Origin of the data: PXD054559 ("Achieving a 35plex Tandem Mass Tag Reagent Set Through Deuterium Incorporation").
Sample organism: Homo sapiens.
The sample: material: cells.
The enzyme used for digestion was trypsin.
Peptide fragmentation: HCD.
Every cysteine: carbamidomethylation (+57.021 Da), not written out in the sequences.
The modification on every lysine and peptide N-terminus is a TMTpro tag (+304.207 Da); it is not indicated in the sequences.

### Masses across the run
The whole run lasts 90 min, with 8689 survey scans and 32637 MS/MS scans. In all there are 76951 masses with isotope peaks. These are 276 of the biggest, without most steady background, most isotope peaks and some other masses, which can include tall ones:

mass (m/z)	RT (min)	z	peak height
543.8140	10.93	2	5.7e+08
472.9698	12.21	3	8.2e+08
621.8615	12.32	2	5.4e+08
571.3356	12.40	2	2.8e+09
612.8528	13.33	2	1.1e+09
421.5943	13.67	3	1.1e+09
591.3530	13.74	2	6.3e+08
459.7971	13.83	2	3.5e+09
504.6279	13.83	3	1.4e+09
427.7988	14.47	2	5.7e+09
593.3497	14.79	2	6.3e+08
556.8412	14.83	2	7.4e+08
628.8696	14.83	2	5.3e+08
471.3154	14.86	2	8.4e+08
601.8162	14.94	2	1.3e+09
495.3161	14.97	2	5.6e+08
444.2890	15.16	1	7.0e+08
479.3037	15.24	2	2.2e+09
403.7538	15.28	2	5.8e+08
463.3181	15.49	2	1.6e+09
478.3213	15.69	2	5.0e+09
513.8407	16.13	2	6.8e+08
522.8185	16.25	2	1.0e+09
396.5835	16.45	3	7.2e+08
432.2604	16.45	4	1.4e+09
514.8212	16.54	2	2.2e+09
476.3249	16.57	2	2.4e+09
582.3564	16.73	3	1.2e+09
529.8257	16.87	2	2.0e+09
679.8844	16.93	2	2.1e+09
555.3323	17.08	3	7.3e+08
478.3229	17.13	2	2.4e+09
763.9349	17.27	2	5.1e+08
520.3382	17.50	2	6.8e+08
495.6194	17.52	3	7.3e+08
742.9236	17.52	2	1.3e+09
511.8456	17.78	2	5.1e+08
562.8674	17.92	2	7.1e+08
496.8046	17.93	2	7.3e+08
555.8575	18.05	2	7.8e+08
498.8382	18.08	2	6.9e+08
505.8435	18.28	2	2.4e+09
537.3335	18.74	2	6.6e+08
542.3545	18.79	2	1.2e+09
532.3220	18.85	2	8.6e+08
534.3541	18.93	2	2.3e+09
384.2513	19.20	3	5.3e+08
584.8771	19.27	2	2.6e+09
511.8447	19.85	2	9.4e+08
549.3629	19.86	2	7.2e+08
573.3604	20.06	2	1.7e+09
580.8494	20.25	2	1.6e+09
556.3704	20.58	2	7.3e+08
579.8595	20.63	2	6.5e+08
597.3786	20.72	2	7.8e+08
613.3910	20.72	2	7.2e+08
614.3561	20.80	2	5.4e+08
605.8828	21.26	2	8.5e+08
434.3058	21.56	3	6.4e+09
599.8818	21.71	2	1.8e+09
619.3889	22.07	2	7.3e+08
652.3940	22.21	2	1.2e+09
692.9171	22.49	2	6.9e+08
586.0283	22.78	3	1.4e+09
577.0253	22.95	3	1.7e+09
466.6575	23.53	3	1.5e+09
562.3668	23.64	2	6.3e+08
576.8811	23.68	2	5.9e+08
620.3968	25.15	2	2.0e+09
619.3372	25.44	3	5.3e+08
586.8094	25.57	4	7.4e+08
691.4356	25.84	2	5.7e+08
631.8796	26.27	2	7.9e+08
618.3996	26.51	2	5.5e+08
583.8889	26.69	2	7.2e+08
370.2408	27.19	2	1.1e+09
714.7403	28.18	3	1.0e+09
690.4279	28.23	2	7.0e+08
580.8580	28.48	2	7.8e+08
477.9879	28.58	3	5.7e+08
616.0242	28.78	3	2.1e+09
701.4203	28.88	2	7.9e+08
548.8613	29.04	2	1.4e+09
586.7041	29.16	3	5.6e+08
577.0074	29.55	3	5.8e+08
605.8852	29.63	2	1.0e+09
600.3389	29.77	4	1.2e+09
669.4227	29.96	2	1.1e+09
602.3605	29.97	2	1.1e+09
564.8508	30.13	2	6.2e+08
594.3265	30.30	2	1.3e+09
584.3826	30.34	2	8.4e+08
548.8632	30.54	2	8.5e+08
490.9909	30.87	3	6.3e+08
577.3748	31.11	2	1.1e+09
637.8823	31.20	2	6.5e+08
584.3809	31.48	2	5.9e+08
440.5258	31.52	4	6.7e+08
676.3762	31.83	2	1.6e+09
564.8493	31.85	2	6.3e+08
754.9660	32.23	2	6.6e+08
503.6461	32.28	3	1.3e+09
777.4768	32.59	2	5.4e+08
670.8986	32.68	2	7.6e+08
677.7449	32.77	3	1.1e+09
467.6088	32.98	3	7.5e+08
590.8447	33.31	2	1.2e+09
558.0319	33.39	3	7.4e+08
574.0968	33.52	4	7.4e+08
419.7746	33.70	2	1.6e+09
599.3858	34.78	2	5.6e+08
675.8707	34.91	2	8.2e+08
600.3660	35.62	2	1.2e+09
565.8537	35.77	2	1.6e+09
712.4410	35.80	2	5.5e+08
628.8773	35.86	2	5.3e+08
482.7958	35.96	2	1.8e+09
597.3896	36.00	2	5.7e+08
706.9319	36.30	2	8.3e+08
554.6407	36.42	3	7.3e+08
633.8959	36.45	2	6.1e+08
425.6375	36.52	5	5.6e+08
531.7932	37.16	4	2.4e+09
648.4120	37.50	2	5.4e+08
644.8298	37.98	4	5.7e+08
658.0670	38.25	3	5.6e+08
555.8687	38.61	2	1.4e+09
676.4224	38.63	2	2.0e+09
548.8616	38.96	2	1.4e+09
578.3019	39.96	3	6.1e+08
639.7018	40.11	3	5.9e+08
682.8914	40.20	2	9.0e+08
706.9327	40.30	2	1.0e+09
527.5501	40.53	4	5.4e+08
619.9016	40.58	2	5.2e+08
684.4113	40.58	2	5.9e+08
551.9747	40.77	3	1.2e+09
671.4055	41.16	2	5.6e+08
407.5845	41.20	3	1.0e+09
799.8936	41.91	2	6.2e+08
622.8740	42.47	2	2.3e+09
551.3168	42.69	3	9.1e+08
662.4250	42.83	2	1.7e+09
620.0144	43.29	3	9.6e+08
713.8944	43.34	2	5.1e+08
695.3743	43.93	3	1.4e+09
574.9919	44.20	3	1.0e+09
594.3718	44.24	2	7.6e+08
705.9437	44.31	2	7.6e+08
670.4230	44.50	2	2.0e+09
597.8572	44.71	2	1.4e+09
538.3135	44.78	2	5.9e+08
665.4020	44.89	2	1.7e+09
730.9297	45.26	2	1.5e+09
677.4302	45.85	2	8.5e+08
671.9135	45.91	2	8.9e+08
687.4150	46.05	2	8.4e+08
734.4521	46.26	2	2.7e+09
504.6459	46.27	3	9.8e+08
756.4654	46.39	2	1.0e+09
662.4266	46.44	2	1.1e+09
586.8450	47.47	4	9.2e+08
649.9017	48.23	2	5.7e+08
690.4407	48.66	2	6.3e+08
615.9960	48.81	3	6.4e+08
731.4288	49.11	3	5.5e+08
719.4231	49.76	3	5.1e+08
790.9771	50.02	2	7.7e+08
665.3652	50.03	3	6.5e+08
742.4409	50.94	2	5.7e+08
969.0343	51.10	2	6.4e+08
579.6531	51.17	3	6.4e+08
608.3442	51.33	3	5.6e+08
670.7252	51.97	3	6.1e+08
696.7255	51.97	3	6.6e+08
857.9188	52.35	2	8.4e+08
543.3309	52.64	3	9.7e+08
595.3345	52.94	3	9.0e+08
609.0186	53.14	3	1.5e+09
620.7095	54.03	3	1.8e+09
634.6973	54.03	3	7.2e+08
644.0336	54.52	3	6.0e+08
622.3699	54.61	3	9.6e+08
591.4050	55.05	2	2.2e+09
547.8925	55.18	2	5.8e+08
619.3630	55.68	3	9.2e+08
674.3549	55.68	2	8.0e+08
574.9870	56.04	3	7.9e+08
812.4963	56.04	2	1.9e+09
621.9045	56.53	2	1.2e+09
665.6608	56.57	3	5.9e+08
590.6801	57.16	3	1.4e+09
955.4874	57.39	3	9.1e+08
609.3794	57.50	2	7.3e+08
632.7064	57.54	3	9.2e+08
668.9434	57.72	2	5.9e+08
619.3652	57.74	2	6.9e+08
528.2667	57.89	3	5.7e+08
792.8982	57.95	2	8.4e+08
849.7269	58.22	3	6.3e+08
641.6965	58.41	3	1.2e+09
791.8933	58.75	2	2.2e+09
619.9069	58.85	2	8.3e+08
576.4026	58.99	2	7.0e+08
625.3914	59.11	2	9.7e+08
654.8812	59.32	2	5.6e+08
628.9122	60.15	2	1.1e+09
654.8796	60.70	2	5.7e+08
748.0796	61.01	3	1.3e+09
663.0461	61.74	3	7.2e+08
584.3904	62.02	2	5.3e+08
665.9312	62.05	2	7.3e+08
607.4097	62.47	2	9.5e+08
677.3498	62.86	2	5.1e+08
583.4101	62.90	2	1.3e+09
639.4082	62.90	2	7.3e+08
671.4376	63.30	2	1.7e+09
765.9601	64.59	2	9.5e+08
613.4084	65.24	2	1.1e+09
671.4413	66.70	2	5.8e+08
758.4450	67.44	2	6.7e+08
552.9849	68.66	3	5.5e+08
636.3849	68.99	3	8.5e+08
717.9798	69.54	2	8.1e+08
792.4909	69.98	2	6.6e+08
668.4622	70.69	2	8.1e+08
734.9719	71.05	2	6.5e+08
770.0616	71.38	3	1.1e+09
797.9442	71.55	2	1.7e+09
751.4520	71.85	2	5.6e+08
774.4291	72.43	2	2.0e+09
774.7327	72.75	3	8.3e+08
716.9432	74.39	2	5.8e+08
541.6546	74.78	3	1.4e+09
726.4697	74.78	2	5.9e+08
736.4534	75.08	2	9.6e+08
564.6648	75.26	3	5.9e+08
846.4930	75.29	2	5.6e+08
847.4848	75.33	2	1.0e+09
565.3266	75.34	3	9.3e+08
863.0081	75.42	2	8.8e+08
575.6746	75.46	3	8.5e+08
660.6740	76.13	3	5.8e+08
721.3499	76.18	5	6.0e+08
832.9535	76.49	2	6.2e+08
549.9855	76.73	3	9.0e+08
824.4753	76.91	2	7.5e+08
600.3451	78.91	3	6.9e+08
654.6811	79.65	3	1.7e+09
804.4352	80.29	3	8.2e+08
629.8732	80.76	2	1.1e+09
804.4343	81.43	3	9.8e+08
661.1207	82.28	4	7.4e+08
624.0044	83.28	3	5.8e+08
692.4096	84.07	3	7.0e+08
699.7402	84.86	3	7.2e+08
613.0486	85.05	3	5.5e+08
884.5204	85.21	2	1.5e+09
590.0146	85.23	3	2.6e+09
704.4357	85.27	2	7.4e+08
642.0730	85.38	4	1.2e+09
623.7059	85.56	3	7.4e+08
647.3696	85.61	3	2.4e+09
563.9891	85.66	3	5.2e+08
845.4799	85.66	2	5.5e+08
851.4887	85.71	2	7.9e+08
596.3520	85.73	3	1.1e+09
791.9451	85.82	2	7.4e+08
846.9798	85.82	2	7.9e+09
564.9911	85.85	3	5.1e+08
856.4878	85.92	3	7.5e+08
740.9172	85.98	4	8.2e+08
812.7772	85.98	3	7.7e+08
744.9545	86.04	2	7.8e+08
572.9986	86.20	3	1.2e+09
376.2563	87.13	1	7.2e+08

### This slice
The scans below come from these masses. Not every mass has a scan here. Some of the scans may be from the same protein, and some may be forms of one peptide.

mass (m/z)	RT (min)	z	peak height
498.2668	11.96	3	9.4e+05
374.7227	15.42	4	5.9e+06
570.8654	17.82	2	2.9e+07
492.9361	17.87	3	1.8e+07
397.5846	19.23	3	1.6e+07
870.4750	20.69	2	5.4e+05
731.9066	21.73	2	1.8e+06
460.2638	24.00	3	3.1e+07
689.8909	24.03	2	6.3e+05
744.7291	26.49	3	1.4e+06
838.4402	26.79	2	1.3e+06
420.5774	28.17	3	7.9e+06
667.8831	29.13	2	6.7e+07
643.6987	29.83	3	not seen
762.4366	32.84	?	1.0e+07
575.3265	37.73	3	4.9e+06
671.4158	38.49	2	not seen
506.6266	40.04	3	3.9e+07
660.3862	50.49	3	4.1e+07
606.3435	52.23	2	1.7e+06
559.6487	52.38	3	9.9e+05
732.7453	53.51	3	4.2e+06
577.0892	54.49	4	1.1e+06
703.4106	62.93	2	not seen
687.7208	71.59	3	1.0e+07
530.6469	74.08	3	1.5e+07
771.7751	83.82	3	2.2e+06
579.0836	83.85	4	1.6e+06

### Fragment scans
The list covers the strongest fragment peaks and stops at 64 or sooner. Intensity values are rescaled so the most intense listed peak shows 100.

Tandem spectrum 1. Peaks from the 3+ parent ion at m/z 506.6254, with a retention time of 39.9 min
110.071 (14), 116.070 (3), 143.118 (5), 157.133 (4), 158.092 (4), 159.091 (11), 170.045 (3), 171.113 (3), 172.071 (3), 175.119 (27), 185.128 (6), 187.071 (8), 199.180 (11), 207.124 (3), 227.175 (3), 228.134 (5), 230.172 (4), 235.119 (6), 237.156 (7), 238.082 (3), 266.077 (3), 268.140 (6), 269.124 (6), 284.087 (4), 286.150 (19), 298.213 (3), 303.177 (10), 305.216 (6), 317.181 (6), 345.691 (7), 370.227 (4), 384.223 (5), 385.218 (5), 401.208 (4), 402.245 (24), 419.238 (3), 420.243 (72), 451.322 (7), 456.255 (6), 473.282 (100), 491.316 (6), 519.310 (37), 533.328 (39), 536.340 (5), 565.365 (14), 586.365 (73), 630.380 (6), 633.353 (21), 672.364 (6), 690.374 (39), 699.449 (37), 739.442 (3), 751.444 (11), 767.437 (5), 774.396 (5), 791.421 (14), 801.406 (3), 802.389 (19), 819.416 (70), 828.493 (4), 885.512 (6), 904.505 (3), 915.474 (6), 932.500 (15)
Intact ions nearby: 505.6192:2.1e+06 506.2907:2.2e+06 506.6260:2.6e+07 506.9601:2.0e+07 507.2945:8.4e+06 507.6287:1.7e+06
Matches:
1. DVNGELIAVQR - 99%
Annotated peaks:
y(4)	473.282
y(5)	586.365
b(1)	420.243
b(5)	819.416
b(4)	690.374
y(6)	699.449
b(2)	519.310
y(1)	175.119
y(3)	402.245
b(3)	633.353
y(2)-NH3	286.150
b(5)-NH3	802.389
b(6)	932.500
a(5)	791.421
internal LI-CO	199.180
y(2)	303.177
internal GE	187.071
b(4)-H2O	672.364
y(8)	885.512
whole tag	305.216
a(2)	491.316
y(4)-NH3	456.255
b(6)-NH3	915.474
internal IA	185.128
internal AV-CO	143.118
internal VQ	228.134
y(3)-NH3	385.218
y(7)	828.493
y(1)-NH3	158.092
internal IA-CO	157.133
b(5)-H2O	801.406
internal LI	227.175
internal AV	171.113
a(6)	904.505
internal LIA	298.213
internal NG	172.071

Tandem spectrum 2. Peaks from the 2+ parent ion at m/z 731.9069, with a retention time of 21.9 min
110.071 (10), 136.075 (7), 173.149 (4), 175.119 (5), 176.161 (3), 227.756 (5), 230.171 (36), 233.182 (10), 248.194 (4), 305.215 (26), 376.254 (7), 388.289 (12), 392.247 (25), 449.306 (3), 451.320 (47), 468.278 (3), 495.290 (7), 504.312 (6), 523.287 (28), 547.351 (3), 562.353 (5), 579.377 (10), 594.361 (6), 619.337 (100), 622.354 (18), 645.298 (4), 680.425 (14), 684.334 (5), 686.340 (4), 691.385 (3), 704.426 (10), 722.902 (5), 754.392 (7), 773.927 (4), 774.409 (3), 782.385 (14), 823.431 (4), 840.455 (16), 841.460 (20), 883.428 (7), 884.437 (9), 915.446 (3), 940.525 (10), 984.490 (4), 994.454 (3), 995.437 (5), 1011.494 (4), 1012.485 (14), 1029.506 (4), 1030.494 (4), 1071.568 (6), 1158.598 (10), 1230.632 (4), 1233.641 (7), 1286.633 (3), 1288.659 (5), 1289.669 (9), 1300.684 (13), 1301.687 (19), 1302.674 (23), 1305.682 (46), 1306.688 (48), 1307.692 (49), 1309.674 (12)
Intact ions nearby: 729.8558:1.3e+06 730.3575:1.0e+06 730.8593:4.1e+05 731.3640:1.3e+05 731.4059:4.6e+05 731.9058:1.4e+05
Matches:
1. SMVCTQK with an M+1 precursor - 99%
Annotated peaks:
y(1)	451.320
b(2)	523.287
whole tag	305.215
b(1)	392.247
y(4) isotope	841.460
b(3)	622.354
y(4)	840.455
b(4)	782.385
y(3)	680.425
y(2)	579.377
b(5) isotope	884.437
a(2)	495.290
a(4)	754.392
b(5)	883.428
a(3)	594.361
y(2)-NH3	562.353
y(4)-NH3	823.431
b(6)	1011.494
b(6)-NH3	994.454

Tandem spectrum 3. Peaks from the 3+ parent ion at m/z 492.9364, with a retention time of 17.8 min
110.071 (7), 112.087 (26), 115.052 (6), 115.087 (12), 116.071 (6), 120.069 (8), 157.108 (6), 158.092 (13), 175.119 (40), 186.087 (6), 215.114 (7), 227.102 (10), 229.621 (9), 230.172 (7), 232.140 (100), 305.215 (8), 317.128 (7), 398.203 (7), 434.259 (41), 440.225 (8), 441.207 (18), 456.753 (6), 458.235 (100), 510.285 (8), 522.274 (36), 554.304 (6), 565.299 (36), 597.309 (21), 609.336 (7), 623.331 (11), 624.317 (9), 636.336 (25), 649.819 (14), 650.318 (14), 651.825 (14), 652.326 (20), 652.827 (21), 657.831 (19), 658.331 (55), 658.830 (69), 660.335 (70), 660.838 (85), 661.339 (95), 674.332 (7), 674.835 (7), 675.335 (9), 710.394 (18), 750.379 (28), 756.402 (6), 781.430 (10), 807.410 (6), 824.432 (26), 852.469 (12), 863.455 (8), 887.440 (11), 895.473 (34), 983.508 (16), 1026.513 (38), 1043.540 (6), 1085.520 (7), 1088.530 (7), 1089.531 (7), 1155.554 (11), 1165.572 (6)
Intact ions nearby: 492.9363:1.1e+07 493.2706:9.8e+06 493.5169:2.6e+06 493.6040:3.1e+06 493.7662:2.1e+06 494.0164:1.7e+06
Matches:
1. EMANLRPEGR - 99%
Annotated peaks:
y(2)	232.140
y(4)	458.235
b(1)	434.259
y(1)	175.119
y(9)-NH3	1026.513
b(2)	565.299
y(9)++	522.274
y(8)-NH3	895.473
b(4)	750.379
y(7)-NH3	824.432
R-NH3 immonium	112.087
b(3)	636.336
y(5)-NH3	597.309
y(4)-NH3	441.207
y(6)-NH3	710.394
y(1)-NH3	158.092
b(8)++	623.331
internal PE	227.102
y(4)++	229.621
b(6)++	510.285
b(5)	863.455
y(4)-H2O	440.225
whole tag	305.215
y(2)-NH3	215.114
internal MAN	317.128
internal AN	186.087
y(8)++	456.753
y(9)	1043.540
y(1)-H2O	157.108

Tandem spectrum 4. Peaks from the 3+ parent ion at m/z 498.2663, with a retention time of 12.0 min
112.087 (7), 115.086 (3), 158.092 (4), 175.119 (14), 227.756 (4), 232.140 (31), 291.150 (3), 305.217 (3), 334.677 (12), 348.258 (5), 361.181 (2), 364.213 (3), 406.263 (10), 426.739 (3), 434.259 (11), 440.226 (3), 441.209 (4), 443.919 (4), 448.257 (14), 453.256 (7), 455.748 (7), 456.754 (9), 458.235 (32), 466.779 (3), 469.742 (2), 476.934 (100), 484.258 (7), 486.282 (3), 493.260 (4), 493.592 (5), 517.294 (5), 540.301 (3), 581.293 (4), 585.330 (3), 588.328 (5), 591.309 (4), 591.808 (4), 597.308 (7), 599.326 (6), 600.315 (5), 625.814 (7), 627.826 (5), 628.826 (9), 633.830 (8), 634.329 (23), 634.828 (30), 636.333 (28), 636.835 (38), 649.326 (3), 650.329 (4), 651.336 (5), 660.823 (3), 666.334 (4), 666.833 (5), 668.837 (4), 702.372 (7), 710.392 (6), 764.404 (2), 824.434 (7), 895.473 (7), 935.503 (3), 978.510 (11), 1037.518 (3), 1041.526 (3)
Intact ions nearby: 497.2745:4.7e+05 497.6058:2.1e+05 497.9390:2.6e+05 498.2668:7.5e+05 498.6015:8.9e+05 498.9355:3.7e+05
Relative to scan 3, the neutral mass is about 15.99 Da heavier. Recurring here: scan 3's b(1), y(1), y(2), y(4) and y(8)++. Moved by the same mass: that scan's b(2) to 581.293.
Matches:
1. EM[+15.9949]ANLRPEGR - 99%
Annotated peaks:
prec-CH4SO+++	476.934
y(4)	458.235
y(2)	232.140
y(1)	175.119
b(1)	434.259
a(1)	406.263
y(8)++	456.754
R-NH3 immonium	112.087
b(4)-CH4SO	702.372
y(5)-NH3	597.308
y(8)-NH3	895.473
y(7)-NH3	824.434
y(6)-NH3	710.392
b(3)-CH4SO	588.328
b(2)-CH4SO	517.294
b(2)	581.293
y(1)-NH3	158.092
y(4)-NH3	441.209
y(6)++	364.213
y(4)-H2O	440.226
y(9)-H2O	1041.526
whole tag	305.217
y(3)	361.181

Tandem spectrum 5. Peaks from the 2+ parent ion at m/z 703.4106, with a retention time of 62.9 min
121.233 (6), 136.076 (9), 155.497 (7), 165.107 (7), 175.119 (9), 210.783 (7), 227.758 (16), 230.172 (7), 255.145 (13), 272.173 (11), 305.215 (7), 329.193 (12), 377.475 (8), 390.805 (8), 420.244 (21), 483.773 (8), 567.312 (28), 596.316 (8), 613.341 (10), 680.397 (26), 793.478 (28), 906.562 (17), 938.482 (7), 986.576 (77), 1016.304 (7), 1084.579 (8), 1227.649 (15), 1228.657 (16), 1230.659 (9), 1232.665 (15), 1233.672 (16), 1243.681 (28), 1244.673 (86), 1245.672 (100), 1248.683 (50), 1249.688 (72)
Matches:
1. DFIILGNGPR - 99%
Annotated peaks:
y(9)	986.576
b(2)	567.312
b(4)	793.478
b(3)	680.397
b(1)	420.244
b(5)	906.562
y(2)-NH3	255.145
y(3)	329.193
y(2)	272.173
y(6)	613.341
y(1)	175.119
y(6)-NH3	596.316
whole tag	305.215

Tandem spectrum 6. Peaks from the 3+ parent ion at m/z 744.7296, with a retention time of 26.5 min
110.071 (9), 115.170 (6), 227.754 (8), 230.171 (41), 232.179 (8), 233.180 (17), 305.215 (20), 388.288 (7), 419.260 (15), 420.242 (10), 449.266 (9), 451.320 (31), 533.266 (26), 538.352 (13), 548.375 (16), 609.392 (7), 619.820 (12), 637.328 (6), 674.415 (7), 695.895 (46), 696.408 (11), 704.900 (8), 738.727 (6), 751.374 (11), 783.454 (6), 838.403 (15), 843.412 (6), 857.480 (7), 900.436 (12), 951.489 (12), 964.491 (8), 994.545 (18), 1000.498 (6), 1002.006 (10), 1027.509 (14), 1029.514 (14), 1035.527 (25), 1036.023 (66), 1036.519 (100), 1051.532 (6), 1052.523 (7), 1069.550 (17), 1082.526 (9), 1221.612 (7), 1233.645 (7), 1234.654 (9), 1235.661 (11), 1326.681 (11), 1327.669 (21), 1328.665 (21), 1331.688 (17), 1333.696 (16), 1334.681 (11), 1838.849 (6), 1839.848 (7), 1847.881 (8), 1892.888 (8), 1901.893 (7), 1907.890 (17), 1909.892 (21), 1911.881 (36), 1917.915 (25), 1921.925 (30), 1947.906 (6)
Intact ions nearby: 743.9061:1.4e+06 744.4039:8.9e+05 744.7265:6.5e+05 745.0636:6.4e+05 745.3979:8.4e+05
Matches:
1. GSMGNSIMRPNSSASK - 99%
Annotated peaks:
y(1)	451.320
whole tag	305.215
y(7)	994.545
b(6)	838.403
y(2)	538.352
b(9)++	619.820
b(7)	951.489
b(5)	751.374
b(8)	1082.526
b(2)	449.266
b(9)-NH3	1221.612
y(3)	609.392
y(5)	783.454
prec-H2O+++	738.727
b(4)	637.328

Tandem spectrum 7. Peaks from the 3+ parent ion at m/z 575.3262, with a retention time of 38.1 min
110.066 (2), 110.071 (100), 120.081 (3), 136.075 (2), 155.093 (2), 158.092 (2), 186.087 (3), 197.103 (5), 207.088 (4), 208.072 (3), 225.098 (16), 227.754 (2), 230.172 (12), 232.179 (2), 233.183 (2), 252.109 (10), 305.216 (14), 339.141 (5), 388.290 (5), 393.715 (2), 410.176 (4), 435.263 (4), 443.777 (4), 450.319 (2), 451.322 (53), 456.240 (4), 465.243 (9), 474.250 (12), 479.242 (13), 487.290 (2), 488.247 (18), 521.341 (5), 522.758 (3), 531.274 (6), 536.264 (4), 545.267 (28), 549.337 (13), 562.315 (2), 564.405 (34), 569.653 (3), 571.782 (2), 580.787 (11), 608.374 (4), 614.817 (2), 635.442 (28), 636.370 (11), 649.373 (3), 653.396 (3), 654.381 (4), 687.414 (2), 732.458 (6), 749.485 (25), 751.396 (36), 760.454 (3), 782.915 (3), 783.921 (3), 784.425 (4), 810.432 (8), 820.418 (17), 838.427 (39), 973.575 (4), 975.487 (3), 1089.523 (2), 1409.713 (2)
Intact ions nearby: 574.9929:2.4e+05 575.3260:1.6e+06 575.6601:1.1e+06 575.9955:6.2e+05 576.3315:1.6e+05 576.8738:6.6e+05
Matches:
1. PFSN[+0.9840]SHNALK - 99%
Annotated peaks:
H immonium	110.071
y(1)	451.322
b(5)	838.427
b(4)	751.396
y(2)	564.405
y(3)	635.442
b(7)++	545.267
y(4)	749.485
b(6)++	488.247
b(5)-H2O	820.418
internal SH	225.098
whole tag	305.216
b(6)-H2O++	479.242
b(2)	549.337
b(8)++	580.787
b(3)	636.370
internal HN	252.109
a(5)	810.432
y(4)-NH3	732.458
internal SHN	339.141
a(2)	521.341
internal SH-CO	197.103
internal SHNA	410.176
y(6)	973.575
internal SH-H2O	207.088
b(7)-H2O++	536.264
a(3)	608.374
y(5)++	443.777
y(5)-NH3++	435.263
internal NA	186.087
F immonium	120.081
b(6)	975.487
prec-NH3+++	569.653
internal NA-CO	158.092
y(6)++	487.290
b(7)	1089.523
b(8)-H2O++	571.782

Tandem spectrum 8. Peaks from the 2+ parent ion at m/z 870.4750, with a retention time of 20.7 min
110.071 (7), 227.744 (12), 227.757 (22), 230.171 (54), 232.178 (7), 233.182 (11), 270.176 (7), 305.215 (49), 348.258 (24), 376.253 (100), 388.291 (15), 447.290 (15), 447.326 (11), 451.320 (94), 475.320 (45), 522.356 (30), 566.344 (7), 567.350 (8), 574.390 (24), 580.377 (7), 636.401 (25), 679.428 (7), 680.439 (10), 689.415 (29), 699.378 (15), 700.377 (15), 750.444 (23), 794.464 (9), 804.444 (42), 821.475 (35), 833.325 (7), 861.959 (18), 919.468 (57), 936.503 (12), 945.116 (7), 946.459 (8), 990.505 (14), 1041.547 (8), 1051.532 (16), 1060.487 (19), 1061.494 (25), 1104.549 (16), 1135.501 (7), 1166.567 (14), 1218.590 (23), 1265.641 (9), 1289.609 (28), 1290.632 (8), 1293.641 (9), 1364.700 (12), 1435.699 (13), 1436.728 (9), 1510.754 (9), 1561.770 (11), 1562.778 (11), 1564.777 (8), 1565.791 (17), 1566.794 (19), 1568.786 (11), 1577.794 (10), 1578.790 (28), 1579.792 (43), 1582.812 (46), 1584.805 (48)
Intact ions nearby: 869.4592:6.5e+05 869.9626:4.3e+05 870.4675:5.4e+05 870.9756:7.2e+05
Matches:
1. AVVDDDANNAK - 99%
Annotated peaks:
b(1)	376.253
y(1)	451.320
b(6)	919.468
whole tag	305.215
b(2)	475.320
b(5)	804.444
y(5)	821.475
y(2)	522.356
b(4)	689.415
y(3)	636.401
a(1)	348.258
b(3)	574.390
y(4)	750.444
b(9)	1218.590
prec-NH3++	861.959
y(7)	1051.532
b(8)	1104.549
y(8)	1166.567
b(7)	990.505
y(10)	1364.700
y(6)	936.503
a(2)	447.326
y(9)	1265.641

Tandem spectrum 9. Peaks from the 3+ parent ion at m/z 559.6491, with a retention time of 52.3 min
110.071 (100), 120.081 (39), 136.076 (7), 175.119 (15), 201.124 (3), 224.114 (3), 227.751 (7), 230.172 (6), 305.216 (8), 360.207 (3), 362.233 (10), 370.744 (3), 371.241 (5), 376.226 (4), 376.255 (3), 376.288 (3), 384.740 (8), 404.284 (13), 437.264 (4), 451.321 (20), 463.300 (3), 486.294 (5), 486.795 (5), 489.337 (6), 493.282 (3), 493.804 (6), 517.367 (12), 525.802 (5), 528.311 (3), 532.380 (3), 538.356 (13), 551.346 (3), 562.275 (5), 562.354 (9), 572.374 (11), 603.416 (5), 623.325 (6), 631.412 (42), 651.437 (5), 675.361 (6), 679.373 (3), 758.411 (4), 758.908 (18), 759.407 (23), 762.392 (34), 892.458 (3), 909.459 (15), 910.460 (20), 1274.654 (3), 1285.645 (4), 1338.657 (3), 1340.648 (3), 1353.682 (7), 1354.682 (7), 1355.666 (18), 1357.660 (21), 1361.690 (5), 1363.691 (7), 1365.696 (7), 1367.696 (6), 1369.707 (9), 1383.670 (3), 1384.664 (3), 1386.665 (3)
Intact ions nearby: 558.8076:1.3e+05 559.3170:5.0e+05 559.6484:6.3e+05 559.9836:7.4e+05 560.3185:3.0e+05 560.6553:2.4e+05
Matches:
1. VLNHFSIMQQR - 90%
Annotated peaks:
H immonium	110.071
b(3)	631.412
F immonium	120.081
y(6)	762.392
y(1)	175.119
y(7)	909.459
b(1)	404.284
b(2)	517.367
whole tag	305.216
b(4)++	384.740
y(5)	675.361
y(4)	562.275
a(3)	603.416
b(4)-NH3++	376.226
b(6)-NH3++	493.282
internal SI	201.124
a(1)	376.288
b(9)-NH3++	679.373

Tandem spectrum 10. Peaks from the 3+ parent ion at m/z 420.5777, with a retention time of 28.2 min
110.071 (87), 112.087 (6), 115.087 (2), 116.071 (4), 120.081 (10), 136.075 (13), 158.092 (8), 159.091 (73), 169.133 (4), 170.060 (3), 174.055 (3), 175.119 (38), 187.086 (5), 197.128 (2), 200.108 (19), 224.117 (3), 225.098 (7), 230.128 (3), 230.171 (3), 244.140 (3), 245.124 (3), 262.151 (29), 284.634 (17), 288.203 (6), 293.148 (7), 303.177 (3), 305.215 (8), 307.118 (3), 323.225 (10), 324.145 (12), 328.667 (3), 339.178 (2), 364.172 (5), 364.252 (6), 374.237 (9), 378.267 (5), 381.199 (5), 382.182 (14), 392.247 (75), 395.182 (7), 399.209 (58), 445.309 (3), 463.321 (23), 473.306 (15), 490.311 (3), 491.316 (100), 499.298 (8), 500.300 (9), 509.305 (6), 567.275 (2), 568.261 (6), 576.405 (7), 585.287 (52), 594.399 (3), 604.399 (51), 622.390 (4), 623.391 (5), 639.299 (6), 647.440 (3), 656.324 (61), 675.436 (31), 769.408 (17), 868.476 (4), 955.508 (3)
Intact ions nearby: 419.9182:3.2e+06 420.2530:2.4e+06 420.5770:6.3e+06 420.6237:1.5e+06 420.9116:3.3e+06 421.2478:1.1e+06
Matches:
1. SVLAWHSR - 99%
Annotated peaks:
b(2)	491.316
H immonium	110.071
b(1)	392.247
W immonium	159.091
y(5)	656.324
y(3)	399.209
y(4)	585.287
b(3)	604.399
y(1)	175.119
b(4)	675.436
y(2)	262.151
a(2)	463.321
y(3)++	200.108
y(6)	769.408
y(4)-NH3++	284.634
b(2)-H2O	473.306
y(3)-NH3	382.182
internal WH	324.145
y(1)-NH3	158.092
whole tag	305.215
internal HS	225.098
a(3)	576.405
internal AWH	395.182
y(4)++	293.148
a(1)	364.252
y(5)-NH3	639.299
y(4)-NH3	568.261
R-NH3 immonium	112.087
y(3)-H2O	381.199
y(7)	868.476
y(2)-NH3	245.124
y(5)++	328.667
a(4)	647.440
y(2)-H2O	244.140
y(4)-H2O	567.275

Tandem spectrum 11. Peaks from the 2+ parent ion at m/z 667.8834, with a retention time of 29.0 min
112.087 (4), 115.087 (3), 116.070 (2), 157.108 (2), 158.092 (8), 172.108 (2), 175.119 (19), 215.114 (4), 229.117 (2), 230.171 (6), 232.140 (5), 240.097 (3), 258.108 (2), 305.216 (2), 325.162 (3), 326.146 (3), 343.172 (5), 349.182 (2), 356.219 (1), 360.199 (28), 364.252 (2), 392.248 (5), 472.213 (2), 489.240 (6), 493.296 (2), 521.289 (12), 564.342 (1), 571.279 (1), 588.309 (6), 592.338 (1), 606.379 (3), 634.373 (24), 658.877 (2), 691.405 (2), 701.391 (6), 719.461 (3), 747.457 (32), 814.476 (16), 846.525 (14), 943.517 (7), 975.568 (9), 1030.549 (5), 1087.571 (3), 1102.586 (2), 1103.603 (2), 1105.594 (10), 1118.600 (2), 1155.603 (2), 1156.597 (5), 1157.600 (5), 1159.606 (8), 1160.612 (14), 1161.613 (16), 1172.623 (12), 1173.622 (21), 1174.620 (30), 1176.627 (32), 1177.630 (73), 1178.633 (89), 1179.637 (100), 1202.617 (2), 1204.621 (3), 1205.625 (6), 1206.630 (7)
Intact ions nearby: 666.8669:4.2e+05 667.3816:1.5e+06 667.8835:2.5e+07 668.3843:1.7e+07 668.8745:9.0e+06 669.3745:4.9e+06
Matches:
1. SELLVEQGR - 99%
Annotated peaks:
b(4)	747.457
y(3)	360.199
b(3)	634.373
y(1)	175.119
y(7)	814.476
b(5)	846.525
b(2)	521.289
b(6)	975.568
y(1)-NH3	158.092
y(8)	943.517
y(4)	489.240
y(6)	701.391
y(5)	588.309
b(1)	392.248
y(3)-NH3	343.172
y(2)	232.140
y(2)-NH3	215.114
R-NH3 immonium	112.087
a(3)	606.379
a(4)	719.461
prec-H2O++	658.877
whole tag	305.216
a(2)	493.296
y(4)-NH3	472.213
a(1)	364.252
y(1)-H2O	157.108
internal ELL	356.219
y(5)-NH3	571.279

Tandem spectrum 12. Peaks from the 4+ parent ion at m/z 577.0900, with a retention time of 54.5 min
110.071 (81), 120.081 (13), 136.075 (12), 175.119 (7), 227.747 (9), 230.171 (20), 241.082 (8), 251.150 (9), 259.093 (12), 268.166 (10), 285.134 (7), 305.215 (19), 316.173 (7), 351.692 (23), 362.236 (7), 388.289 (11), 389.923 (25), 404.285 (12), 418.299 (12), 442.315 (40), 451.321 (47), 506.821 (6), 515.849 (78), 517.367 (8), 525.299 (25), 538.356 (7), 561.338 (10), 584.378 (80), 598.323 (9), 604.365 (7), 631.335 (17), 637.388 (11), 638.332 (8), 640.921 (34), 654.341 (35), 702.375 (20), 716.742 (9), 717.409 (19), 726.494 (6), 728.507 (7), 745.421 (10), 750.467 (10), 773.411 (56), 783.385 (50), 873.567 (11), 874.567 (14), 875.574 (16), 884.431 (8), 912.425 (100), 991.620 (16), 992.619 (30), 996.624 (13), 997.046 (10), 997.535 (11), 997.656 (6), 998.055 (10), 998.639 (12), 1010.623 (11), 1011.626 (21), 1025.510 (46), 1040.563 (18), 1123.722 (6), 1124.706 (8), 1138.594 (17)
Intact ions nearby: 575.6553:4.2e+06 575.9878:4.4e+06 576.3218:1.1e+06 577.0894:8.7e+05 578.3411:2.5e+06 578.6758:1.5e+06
Matches:
1. GYEEEIIHFKK - 99%
Annotated peaks:
b(5)	912.425
H immonium	110.071
y(4)++	584.378
y(3)++	515.849
b(4)	783.385
y(1)	451.321
b(6)	1025.510
y(2)++	442.315
b(3)	654.341
y(5)++	640.921
b(2)	525.299
y(4)+++	389.923
whole tag	305.215
b(7)	1138.594
F immonium	120.081
internal EE	259.093
Y immonium	136.075
internal IH	251.150
a(5)	884.431
internal EE-H2O	241.082
b(8)++	638.332
b(1)	362.236
internal HF	285.134

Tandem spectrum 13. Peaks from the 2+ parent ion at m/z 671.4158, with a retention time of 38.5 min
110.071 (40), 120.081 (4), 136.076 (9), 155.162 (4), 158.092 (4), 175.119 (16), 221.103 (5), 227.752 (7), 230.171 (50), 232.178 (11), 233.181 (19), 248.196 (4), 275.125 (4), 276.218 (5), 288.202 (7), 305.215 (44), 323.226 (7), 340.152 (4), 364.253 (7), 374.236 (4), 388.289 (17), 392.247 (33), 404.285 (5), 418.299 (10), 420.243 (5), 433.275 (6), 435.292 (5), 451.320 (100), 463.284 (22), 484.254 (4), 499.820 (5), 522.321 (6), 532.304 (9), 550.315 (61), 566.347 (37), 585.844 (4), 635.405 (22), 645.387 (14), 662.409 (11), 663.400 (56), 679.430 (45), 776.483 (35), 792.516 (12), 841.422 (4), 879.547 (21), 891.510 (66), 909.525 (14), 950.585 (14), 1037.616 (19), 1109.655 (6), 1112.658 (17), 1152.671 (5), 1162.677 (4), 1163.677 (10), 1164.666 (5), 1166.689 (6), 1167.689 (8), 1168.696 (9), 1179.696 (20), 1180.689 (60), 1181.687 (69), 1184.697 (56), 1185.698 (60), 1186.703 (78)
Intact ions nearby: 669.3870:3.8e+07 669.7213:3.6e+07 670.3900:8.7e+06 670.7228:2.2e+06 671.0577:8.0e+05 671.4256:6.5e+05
Matches:
1. SASILDK - 99%
Annotated peaks:
y(1)	451.320
b(6)	891.510
b(3)	550.315
b(4)	663.400
y(3)	679.430
whole tag	305.215
y(2)	566.347
b(5)	776.483
b(1)	392.247
a(4)	635.405
b(2)	463.284
y(5)	879.547
b(4)-H2O	645.387
y(6)	950.585
y(4)	792.516
prec-H2O++	662.409
b(3)-H2O	532.304
a(1)	364.253
a(3)	522.321
a(2)	435.292

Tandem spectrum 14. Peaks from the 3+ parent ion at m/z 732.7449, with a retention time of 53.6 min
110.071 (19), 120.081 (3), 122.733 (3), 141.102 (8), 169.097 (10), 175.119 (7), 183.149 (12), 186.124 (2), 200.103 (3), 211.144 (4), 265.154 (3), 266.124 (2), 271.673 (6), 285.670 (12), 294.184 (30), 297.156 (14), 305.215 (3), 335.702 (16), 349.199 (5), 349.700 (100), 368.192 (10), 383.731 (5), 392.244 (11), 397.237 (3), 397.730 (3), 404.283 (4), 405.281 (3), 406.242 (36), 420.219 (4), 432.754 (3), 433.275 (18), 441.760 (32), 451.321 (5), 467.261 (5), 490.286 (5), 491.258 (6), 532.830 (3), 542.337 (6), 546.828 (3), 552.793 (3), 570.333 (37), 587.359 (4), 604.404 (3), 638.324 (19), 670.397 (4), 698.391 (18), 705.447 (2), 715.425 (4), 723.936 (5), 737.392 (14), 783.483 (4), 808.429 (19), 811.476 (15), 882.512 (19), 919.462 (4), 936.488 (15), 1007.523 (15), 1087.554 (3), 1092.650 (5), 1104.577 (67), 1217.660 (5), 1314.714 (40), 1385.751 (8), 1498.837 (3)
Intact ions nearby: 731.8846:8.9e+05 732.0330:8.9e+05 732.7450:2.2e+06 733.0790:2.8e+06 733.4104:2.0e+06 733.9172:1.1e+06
Matches:
1. QHQLAPLPAQAVFASGTR - 99%
Annotated peaks:
b(3)++	349.700
y(11)	1104.577
y(13)	1314.714
b(2)	570.333
b(4)++	406.242
b(5)++	441.760
y(8)	808.429
H immonium	110.071
y(6)	638.324
b(5)	882.512
b(1)	433.275
b(3)	698.391
y(9)	936.488
y(10)	1007.523
b(4)	811.476
internal PAQ	297.156
y(7)	737.392
b(2)++	285.670
internal PL-CO	183.149
internal AP	169.097
internal PAQA	368.192
internal AP-CO	141.102
y(14)	1385.751
y(1)	175.119
a(2)	542.337
y(5)	491.258
y(12)	1217.660
internal PAQAV	467.261
b(7)	1092.650
b(6)++	490.286
y(4)	420.219
y(9)-NH3	919.462
internal PL	211.144
a(4)	783.483
a(3)	670.397
whole tag	305.215
y(11)++	552.793
b(5)-H2O++	432.754
y(11)-NH3	1087.554
b(7)++	546.828
b(4)-H2O++	397.237
y(15)	1498.837
a(1)	405.281
F immonium	120.081
internal AQ	200.103
b(4)-NH3++	397.730
internal HQ	266.124

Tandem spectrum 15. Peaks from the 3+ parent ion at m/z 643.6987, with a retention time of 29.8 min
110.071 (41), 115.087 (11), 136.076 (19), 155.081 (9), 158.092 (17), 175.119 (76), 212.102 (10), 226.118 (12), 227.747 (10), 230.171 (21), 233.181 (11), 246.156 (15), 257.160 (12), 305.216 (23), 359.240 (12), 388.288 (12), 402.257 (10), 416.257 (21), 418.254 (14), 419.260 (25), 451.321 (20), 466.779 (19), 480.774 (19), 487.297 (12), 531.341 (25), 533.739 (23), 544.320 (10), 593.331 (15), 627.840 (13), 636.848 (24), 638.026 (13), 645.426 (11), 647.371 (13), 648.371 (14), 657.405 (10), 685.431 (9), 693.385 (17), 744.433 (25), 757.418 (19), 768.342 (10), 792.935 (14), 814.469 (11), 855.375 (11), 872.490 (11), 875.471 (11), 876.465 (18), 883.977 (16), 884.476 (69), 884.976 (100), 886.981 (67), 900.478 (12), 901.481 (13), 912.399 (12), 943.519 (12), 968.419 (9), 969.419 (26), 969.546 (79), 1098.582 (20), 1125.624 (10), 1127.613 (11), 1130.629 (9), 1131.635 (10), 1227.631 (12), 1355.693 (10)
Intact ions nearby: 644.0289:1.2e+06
Matches:
1. LRQEEPQSLQAAVR - 99%
Annotated peaks:
y(9)	969.546
y(1)	175.119
y(7)	744.433
b(8)++	636.848
whole tag	305.216
y(4)	416.257
y(10)	1098.582
b(5)++	480.774
b(10)++	757.418
y(1)-NH3	158.092
b(9)++	693.385
b(7)++	593.331
b(11)++	792.935
prec-NH3+++	638.026
b(8)-H2O++	627.840
y(11)	1227.631
y(2)-NH3	257.160
b(5)-NH3	943.519
b(4)-NH3	814.469
y(8)	872.490
y(6)	657.405
y(12)	1355.693
y(5)	544.320
b(3)-NH3	685.431

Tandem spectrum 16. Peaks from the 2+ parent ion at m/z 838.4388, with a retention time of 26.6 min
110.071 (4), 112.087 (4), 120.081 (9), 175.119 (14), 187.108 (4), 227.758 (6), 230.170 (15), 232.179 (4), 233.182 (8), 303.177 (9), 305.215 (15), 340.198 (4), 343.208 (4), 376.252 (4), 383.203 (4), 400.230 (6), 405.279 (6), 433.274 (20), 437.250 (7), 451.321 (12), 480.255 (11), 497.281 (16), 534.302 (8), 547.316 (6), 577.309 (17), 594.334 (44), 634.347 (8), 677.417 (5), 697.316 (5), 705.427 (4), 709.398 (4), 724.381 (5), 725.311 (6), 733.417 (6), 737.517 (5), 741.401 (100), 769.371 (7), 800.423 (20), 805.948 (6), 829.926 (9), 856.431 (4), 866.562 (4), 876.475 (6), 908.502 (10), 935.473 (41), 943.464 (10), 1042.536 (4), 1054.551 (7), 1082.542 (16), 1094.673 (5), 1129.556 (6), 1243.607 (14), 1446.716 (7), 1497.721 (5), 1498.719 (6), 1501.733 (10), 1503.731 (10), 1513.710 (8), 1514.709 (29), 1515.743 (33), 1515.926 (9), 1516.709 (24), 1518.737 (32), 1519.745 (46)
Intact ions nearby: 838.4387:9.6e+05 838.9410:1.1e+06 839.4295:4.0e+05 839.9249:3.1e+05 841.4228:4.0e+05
Matches:
1. QNSVSDFPPPAGR - 99%
Annotated peaks:
y(7)	741.401
y(6)	594.334
b(6)	935.473
b(1)	433.274
y(6)-NH3	577.309
b(7)	1082.542
y(5)	497.281
whole tag	305.215
y(12)	1243.607
y(1)	175.119
y(5)-NH3	480.255
y(9)	943.464
y(3)	303.177
prec-NH3++	829.926
F immonium	120.081
b(3)	634.347
a(7)	1054.551
a(1)	405.279
b(4)	733.417
y(4)	400.230
b(2)	547.316
y(11)	1129.556
y(7)-NH3	724.381
y(10)	1042.536
y(4)-NH3	383.203
internal SV	187.108
y(8)	856.431
R-NH3 immonium	112.087

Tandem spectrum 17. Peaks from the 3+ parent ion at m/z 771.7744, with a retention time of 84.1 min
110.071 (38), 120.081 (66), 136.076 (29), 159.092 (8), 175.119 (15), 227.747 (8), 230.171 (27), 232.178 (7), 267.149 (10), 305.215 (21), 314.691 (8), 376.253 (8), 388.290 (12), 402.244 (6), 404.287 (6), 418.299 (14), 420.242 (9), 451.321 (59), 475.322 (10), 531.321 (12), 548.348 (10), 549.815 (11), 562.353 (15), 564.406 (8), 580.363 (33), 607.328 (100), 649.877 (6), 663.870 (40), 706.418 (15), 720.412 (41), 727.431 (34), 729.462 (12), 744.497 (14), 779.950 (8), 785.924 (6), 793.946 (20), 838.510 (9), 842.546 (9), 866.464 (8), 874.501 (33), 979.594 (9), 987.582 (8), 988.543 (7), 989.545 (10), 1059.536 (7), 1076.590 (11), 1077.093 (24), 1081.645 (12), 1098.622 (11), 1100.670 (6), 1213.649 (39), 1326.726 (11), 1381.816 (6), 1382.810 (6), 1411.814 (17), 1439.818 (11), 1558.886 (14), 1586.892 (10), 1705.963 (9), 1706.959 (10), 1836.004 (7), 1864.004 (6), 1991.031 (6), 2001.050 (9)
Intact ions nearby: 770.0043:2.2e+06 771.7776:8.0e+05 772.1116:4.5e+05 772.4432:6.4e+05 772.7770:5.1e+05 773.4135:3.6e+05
Matches:
1. SRPPLQDDLLFFEK - 99%
Annotated peaks:
b(8)++	607.328
F immonium	120.081
y(1)	451.321
b(10)++	720.412
b(9)++	663.870
b(8)	1213.649
y(3)	727.431
y(2)	580.363
y(4)	874.501
whole tag	305.215
b(11)++	793.946
a(10)	1411.814
y(2)-H2O	562.353
a(11)	1558.886
b(2)-NH3	531.321
b(7)++	549.815
b(7)	1098.622
b(9)	1326.726
b(10)	1439.818
b(2)	548.348
b(11)	1586.892
b(5)-NH3	838.510
y(5)	987.582
b(3)-NH3++	314.691
y(6)	1100.670

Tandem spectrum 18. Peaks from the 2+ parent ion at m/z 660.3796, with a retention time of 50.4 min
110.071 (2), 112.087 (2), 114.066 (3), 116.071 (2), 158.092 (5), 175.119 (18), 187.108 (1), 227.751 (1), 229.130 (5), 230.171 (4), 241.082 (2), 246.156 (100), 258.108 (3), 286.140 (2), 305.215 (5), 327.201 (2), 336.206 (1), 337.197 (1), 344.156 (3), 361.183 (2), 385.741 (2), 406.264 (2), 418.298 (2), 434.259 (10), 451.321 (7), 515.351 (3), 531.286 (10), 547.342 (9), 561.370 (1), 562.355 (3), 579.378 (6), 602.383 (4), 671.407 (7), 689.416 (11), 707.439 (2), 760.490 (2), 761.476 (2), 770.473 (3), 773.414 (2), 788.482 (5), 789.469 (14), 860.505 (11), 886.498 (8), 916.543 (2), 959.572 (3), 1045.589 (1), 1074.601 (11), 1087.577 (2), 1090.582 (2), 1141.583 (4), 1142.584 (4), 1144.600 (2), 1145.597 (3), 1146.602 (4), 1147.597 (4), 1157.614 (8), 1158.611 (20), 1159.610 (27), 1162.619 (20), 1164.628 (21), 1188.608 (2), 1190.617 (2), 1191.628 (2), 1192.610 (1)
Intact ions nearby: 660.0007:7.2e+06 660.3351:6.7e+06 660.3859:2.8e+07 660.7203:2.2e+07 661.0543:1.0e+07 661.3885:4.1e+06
Matches:
1. ELLEAVDAR - 99%
Annotated peaks:
y(2)	246.156
y(1)	175.119
b(4)	789.469
b(5)	860.505
b(7)	1074.601
y(5)	531.286
b(1)	434.259
b(2)	547.342
y(8)	886.498
y(2)-NH3	229.130
y(1)-NH3	158.092
whole tag	305.215
y(3)-NH3	344.156
b(6)	959.572
y(3)	361.183
a(1)	406.264
R-NH3 immonium	112.087
a(4)	761.476
internal AVD	286.140
y(7)	773.414

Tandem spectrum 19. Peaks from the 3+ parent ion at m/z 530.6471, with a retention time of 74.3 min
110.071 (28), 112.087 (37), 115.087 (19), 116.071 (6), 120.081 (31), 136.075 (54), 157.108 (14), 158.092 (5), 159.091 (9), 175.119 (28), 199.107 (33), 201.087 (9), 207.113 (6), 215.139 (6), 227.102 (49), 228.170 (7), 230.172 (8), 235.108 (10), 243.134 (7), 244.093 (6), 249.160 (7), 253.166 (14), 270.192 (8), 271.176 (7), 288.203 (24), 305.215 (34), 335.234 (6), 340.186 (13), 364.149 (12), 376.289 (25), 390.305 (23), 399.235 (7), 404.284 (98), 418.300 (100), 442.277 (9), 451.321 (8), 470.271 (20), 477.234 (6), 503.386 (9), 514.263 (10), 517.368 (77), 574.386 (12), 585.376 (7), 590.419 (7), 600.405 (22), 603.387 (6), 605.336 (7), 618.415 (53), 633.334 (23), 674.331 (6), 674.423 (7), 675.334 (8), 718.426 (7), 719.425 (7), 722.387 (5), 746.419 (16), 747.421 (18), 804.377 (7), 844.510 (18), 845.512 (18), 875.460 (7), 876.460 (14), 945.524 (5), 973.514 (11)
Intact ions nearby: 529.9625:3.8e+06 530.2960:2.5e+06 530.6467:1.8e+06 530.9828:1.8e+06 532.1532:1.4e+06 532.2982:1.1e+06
Matches:
1. VLTPELYAE[-18.0106]LR - 90%
Annotated peaks:
b(1)	404.284
b(2)	517.368
Y immonium	136.075
b(3)	618.415
internal PE	227.102
R-NH3 immonium	112.087
whole tag	305.215
internal TP	199.107
y(1)	175.119
a(1)	376.289
y(2)	288.203
y(5)	633.334
b(3)-H2O	600.405
y(4)	470.271
b(5) isotope	845.512
b(5)	844.510
y(6)	746.419
y(1)-H2O	157.108
internal PEL	340.186
internal YA	235.108
y(2)-H2O	270.192
internal EL	243.134
a(3)	590.419
y(3)	399.235
y(7)	875.460
y(2)-NH3	271.176
internal ELYA	477.234
internal YA-CO	207.113
internal LT	215.139
y(1)-NH3	158.092

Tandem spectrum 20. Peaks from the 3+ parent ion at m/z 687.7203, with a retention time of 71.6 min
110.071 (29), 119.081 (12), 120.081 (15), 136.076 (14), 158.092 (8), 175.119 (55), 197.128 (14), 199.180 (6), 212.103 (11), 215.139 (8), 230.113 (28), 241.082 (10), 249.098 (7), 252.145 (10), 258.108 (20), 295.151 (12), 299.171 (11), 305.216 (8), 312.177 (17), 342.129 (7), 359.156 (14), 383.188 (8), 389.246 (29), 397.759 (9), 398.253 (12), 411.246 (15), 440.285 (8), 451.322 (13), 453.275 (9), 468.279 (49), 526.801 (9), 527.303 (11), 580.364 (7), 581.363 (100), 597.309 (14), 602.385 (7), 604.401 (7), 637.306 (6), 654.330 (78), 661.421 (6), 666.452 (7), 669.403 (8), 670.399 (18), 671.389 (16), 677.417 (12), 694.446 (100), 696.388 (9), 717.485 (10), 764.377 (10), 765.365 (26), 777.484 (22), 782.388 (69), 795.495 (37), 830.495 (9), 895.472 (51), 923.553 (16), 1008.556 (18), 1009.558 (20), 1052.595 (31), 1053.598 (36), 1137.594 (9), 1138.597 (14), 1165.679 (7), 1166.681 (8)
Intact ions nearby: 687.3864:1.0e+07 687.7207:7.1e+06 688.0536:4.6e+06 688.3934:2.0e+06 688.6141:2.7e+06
Matches:
1. YLLTQELLQGGEVHR with an M+1 precursor - 99%
Annotated peaks:
b(2)	581.363
b(3)	694.446
y(6)	654.330
y(7)	782.388
y(1)	175.119
y(8)	895.472
b(1)	468.279
b(4)	795.495
b(6) isotope	1053.598
b(6)	1052.595
H immonium	110.071
internal TQ	230.113
y(7)-NH3	765.365
b(4)-H2O	777.484
y(9) isotope	1009.558
internal QE	258.108
y(9)	1008.556
y(2)	312.177
b(5)	923.553
y(3)	411.246
internal TQE	359.156
Y immonium	136.076
y(10) isotope	1138.597
y(5)	597.309
internal LT-H2O	197.128
y(2)-NH3	295.151
internal TQ-H2O	212.103
internal LQG	299.171
y(7)-H2O	764.377
y(10)	1137.594
whole tag	305.216
y(1)-NH3	158.092
y(7)-NH3++	383.188
b(7) isotope	1166.681
internal LT	215.139
a(1)	440.285
a(3)	666.452
b(7)	1165.679
y(6)-NH3	637.306

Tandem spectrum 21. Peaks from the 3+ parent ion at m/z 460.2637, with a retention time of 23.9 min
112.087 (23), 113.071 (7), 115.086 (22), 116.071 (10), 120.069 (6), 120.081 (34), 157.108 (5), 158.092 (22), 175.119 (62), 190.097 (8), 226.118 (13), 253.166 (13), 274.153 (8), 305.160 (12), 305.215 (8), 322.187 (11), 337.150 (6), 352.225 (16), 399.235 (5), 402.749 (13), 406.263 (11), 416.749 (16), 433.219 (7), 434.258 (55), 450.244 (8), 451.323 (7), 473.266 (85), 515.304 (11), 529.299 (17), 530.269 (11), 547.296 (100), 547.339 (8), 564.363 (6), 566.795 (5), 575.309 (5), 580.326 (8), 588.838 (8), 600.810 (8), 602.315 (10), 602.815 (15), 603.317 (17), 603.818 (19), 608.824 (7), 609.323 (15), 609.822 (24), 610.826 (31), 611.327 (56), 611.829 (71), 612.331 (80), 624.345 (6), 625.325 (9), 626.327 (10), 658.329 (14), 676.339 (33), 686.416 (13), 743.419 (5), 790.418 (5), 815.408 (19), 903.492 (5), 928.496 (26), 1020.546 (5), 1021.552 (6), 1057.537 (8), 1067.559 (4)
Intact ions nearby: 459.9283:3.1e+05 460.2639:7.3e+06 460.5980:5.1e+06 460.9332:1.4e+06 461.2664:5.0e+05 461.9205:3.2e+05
Matches:
1. ELREPQFR - 99%
Annotated peaks:
y(4)	547.296
y(7)++	473.266
y(1)	175.119
b(1)	434.258
F immonium	120.081
y(5)	676.339
y(7)-NH3	928.496
R-NH3 immonium	112.087
y(1)-NH3	158.092
y(6)-NH3	815.408
b(6)++	529.299
b(4)++	416.749
b(3)++	352.225
y(5)-H2O	658.329
y(5)+++	226.118
b(3)-NH3	686.416
y(2)-NH3	305.160
a(1)	406.263
y(4)-NH3	530.269
y(2)	322.187
b(2)	547.339
whole tag	305.215
y(4)++	274.153
y(3)	450.244
y(3)-NH3	433.219
internal LRE	399.235
y(1)-H2O	157.108

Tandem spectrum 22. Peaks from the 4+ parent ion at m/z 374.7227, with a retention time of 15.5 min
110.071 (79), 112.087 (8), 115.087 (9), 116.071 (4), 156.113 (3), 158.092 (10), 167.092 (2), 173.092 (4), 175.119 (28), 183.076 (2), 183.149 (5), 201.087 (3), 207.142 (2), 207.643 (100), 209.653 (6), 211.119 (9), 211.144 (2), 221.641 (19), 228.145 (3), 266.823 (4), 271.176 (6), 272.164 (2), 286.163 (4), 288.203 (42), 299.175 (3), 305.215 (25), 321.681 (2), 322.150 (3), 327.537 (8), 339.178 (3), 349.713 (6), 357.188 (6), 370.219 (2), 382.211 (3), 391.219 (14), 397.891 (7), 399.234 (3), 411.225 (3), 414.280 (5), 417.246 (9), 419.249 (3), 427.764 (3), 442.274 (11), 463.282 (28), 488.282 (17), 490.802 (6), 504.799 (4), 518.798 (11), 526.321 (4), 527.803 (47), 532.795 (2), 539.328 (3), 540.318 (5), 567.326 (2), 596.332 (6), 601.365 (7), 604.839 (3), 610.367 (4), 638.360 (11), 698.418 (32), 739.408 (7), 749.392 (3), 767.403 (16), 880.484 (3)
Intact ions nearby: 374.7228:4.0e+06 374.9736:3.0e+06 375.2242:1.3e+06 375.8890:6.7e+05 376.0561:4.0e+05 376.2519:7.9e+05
Matches:
1. HEARPLAELR - 99%
Annotated peaks:
H immonium	110.071
y(9)++	527.803
y(2)	288.203
y(6)	698.418
y(8)++	463.282
y(1)	175.119
whole tag	305.215
b(1)++	221.641
y(4)	488.282
b(4)-NH3++	391.219
b(1)	442.274
y(9)-H2O++	518.798
y(1)-NH3	158.092
y(3)	417.246
R-NH3 immonium	112.087
y(5)	601.365
y(2)-NH3	271.176
internal EAR	357.188
y(6)++	349.713
b(7)++	540.318
internal PL-CO	183.149
a(1)	414.280
b(6)++	504.799
internal EA-CO	173.092
b(2)++	286.163
b(4)+++	266.823
b(5)+++	299.175
y(7)-NH3++	419.249
internal AR	228.145
internal EA	201.087
y(3)-H2O	399.234
b(8)++	604.839
internal PLAE	411.225
internal EAR-H2O	339.178
y(7)++	427.764
prec-H2O++++	370.219
internal EA-H2O	183.076
b(3)++	321.681
internal PL	211.144

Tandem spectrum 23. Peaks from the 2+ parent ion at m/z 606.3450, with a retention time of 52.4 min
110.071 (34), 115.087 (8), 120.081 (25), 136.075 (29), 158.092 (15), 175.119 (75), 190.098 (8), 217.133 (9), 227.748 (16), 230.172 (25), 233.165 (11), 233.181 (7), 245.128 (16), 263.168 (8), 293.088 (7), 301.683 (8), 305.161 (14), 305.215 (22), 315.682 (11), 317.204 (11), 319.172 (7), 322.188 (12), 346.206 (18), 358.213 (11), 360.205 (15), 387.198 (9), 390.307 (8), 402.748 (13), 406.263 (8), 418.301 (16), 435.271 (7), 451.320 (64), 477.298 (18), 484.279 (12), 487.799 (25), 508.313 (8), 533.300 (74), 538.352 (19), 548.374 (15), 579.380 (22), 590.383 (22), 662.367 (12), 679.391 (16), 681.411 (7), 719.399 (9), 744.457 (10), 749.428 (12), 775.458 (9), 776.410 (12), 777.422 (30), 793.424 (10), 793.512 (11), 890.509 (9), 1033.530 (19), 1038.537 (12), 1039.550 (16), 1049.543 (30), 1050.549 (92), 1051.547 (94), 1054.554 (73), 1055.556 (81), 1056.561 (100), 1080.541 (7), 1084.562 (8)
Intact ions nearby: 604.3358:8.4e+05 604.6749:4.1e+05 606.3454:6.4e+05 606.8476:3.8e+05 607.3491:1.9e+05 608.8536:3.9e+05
Matches:
1. GGNPFLFR - 99%
Annotated peaks:
y(1)	175.119
b(3)	533.300
b(5)	777.422
F immonium	120.081
whole tag	305.215
y(5)	679.391
y(1)-NH3	158.092
y(2)-NH3	305.161
y(2)	322.188
y(6)-NH3	776.410
a(5)	749.428
y(5)-NH3	662.367
internal PFL	358.213
b(6)	890.509
y(3)	435.271

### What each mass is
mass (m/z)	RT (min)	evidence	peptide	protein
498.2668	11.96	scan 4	EM[+15.9949]ANLRPEGR	RAB3GAP1
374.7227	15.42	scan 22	HEARPLAELR	PML
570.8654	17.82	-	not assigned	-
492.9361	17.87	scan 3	EMANLRPEGR	RAB3GAP1
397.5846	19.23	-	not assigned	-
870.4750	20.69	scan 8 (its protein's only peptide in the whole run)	AVVDDDANNAK	CD81 (rests on one peptide)
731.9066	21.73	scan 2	SMVCTQK with an M+1 precursor	RAD50
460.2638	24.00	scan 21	ELREPQFR	RAD50
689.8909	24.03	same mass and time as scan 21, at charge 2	ELREPQFR	RAD50
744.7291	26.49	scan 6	GSMGNSIMRPNSSASK	ZNF462
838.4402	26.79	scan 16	QNSVSDFPPPAGR	RAB3GAP1
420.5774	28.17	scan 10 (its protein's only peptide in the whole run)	SVLAWHSR	NUDT12 (rests on one peptide)
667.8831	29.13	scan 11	SELLVEQGR	RAD50
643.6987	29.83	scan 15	LRQEEPQSLQAAVR	PML
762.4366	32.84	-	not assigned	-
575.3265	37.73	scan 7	PFSN[+0.9840]SHNALK	CKB
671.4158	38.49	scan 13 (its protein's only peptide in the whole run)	SASILDK	SMC6 (rests on one peptide)
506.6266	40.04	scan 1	DVNGELIAVQR	RAD50
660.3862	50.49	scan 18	ELLEAVDAR	PML
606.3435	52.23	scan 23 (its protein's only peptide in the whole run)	GGNPFLFR	C17orf75 (rests on one peptide)
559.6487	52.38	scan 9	VLNHFSIMQQR	GTF2F1
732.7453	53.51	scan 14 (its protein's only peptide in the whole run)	QHQLAPLPAQAVFASGTR	PIEZO1 (rests on one peptide)
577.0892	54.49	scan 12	GYEEEIIHFKK	RAD50
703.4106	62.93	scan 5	DFIILGNGPR	ZNF462
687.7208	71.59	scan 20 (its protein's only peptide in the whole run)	YLLTQELLQGGEVHR with an M+1 precursor	PIEZO1 (rests on one peptide)
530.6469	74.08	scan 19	VLTPELYAE[-18.0106]LR	CKB
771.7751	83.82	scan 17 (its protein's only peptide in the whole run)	SRPPLQDDLLFFEK	MTFR1 (rests on one peptide)
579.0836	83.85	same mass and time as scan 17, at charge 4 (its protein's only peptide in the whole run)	SRPPLQDDLLFFEK	MTFR1 (rests on one peptide)

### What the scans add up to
- Scans 1, 2, 11, 12 and 21: 5 peptides of DNA repair protein RAD50 (RAD50, Q92878). These scans cover residues 88-105, 344-352 and 1080-1098 of its 1312 residues.
- Scans 3, 4 and 16: 2 peptides of Rab3 GTPase-activating protein catalytic subunit (RAB3GAP1, Q15042). These scans cover residues 610-619 and 925-937 of its 981 residues.
- Scans 5 and 6: 2 peptides of Zinc finger protein 462 (ZNF462, Q96JM2). These scans cover residues 322-337 and 1877-1886 of its 2506 residues.
- Scans 7 and 19: 2 peptides of Creatine kinase B-type (CKB, P12277). These scans cover residues 2-11 and 33-43 of its 381 residues.
- Scans 14 and 20: 2 peptides of Piezo-type mechanosensitive ion channel component 1 (PIEZO1, Q92508). These scans cover residues 955-972 and 1548-1562 of its 2521 residues.
- Scans 15, 18 and 22: 3 peptides of Protein PML (PML, P29590). These scans cover residues 161-170, 296-304 and 359-372 of its 882 residues.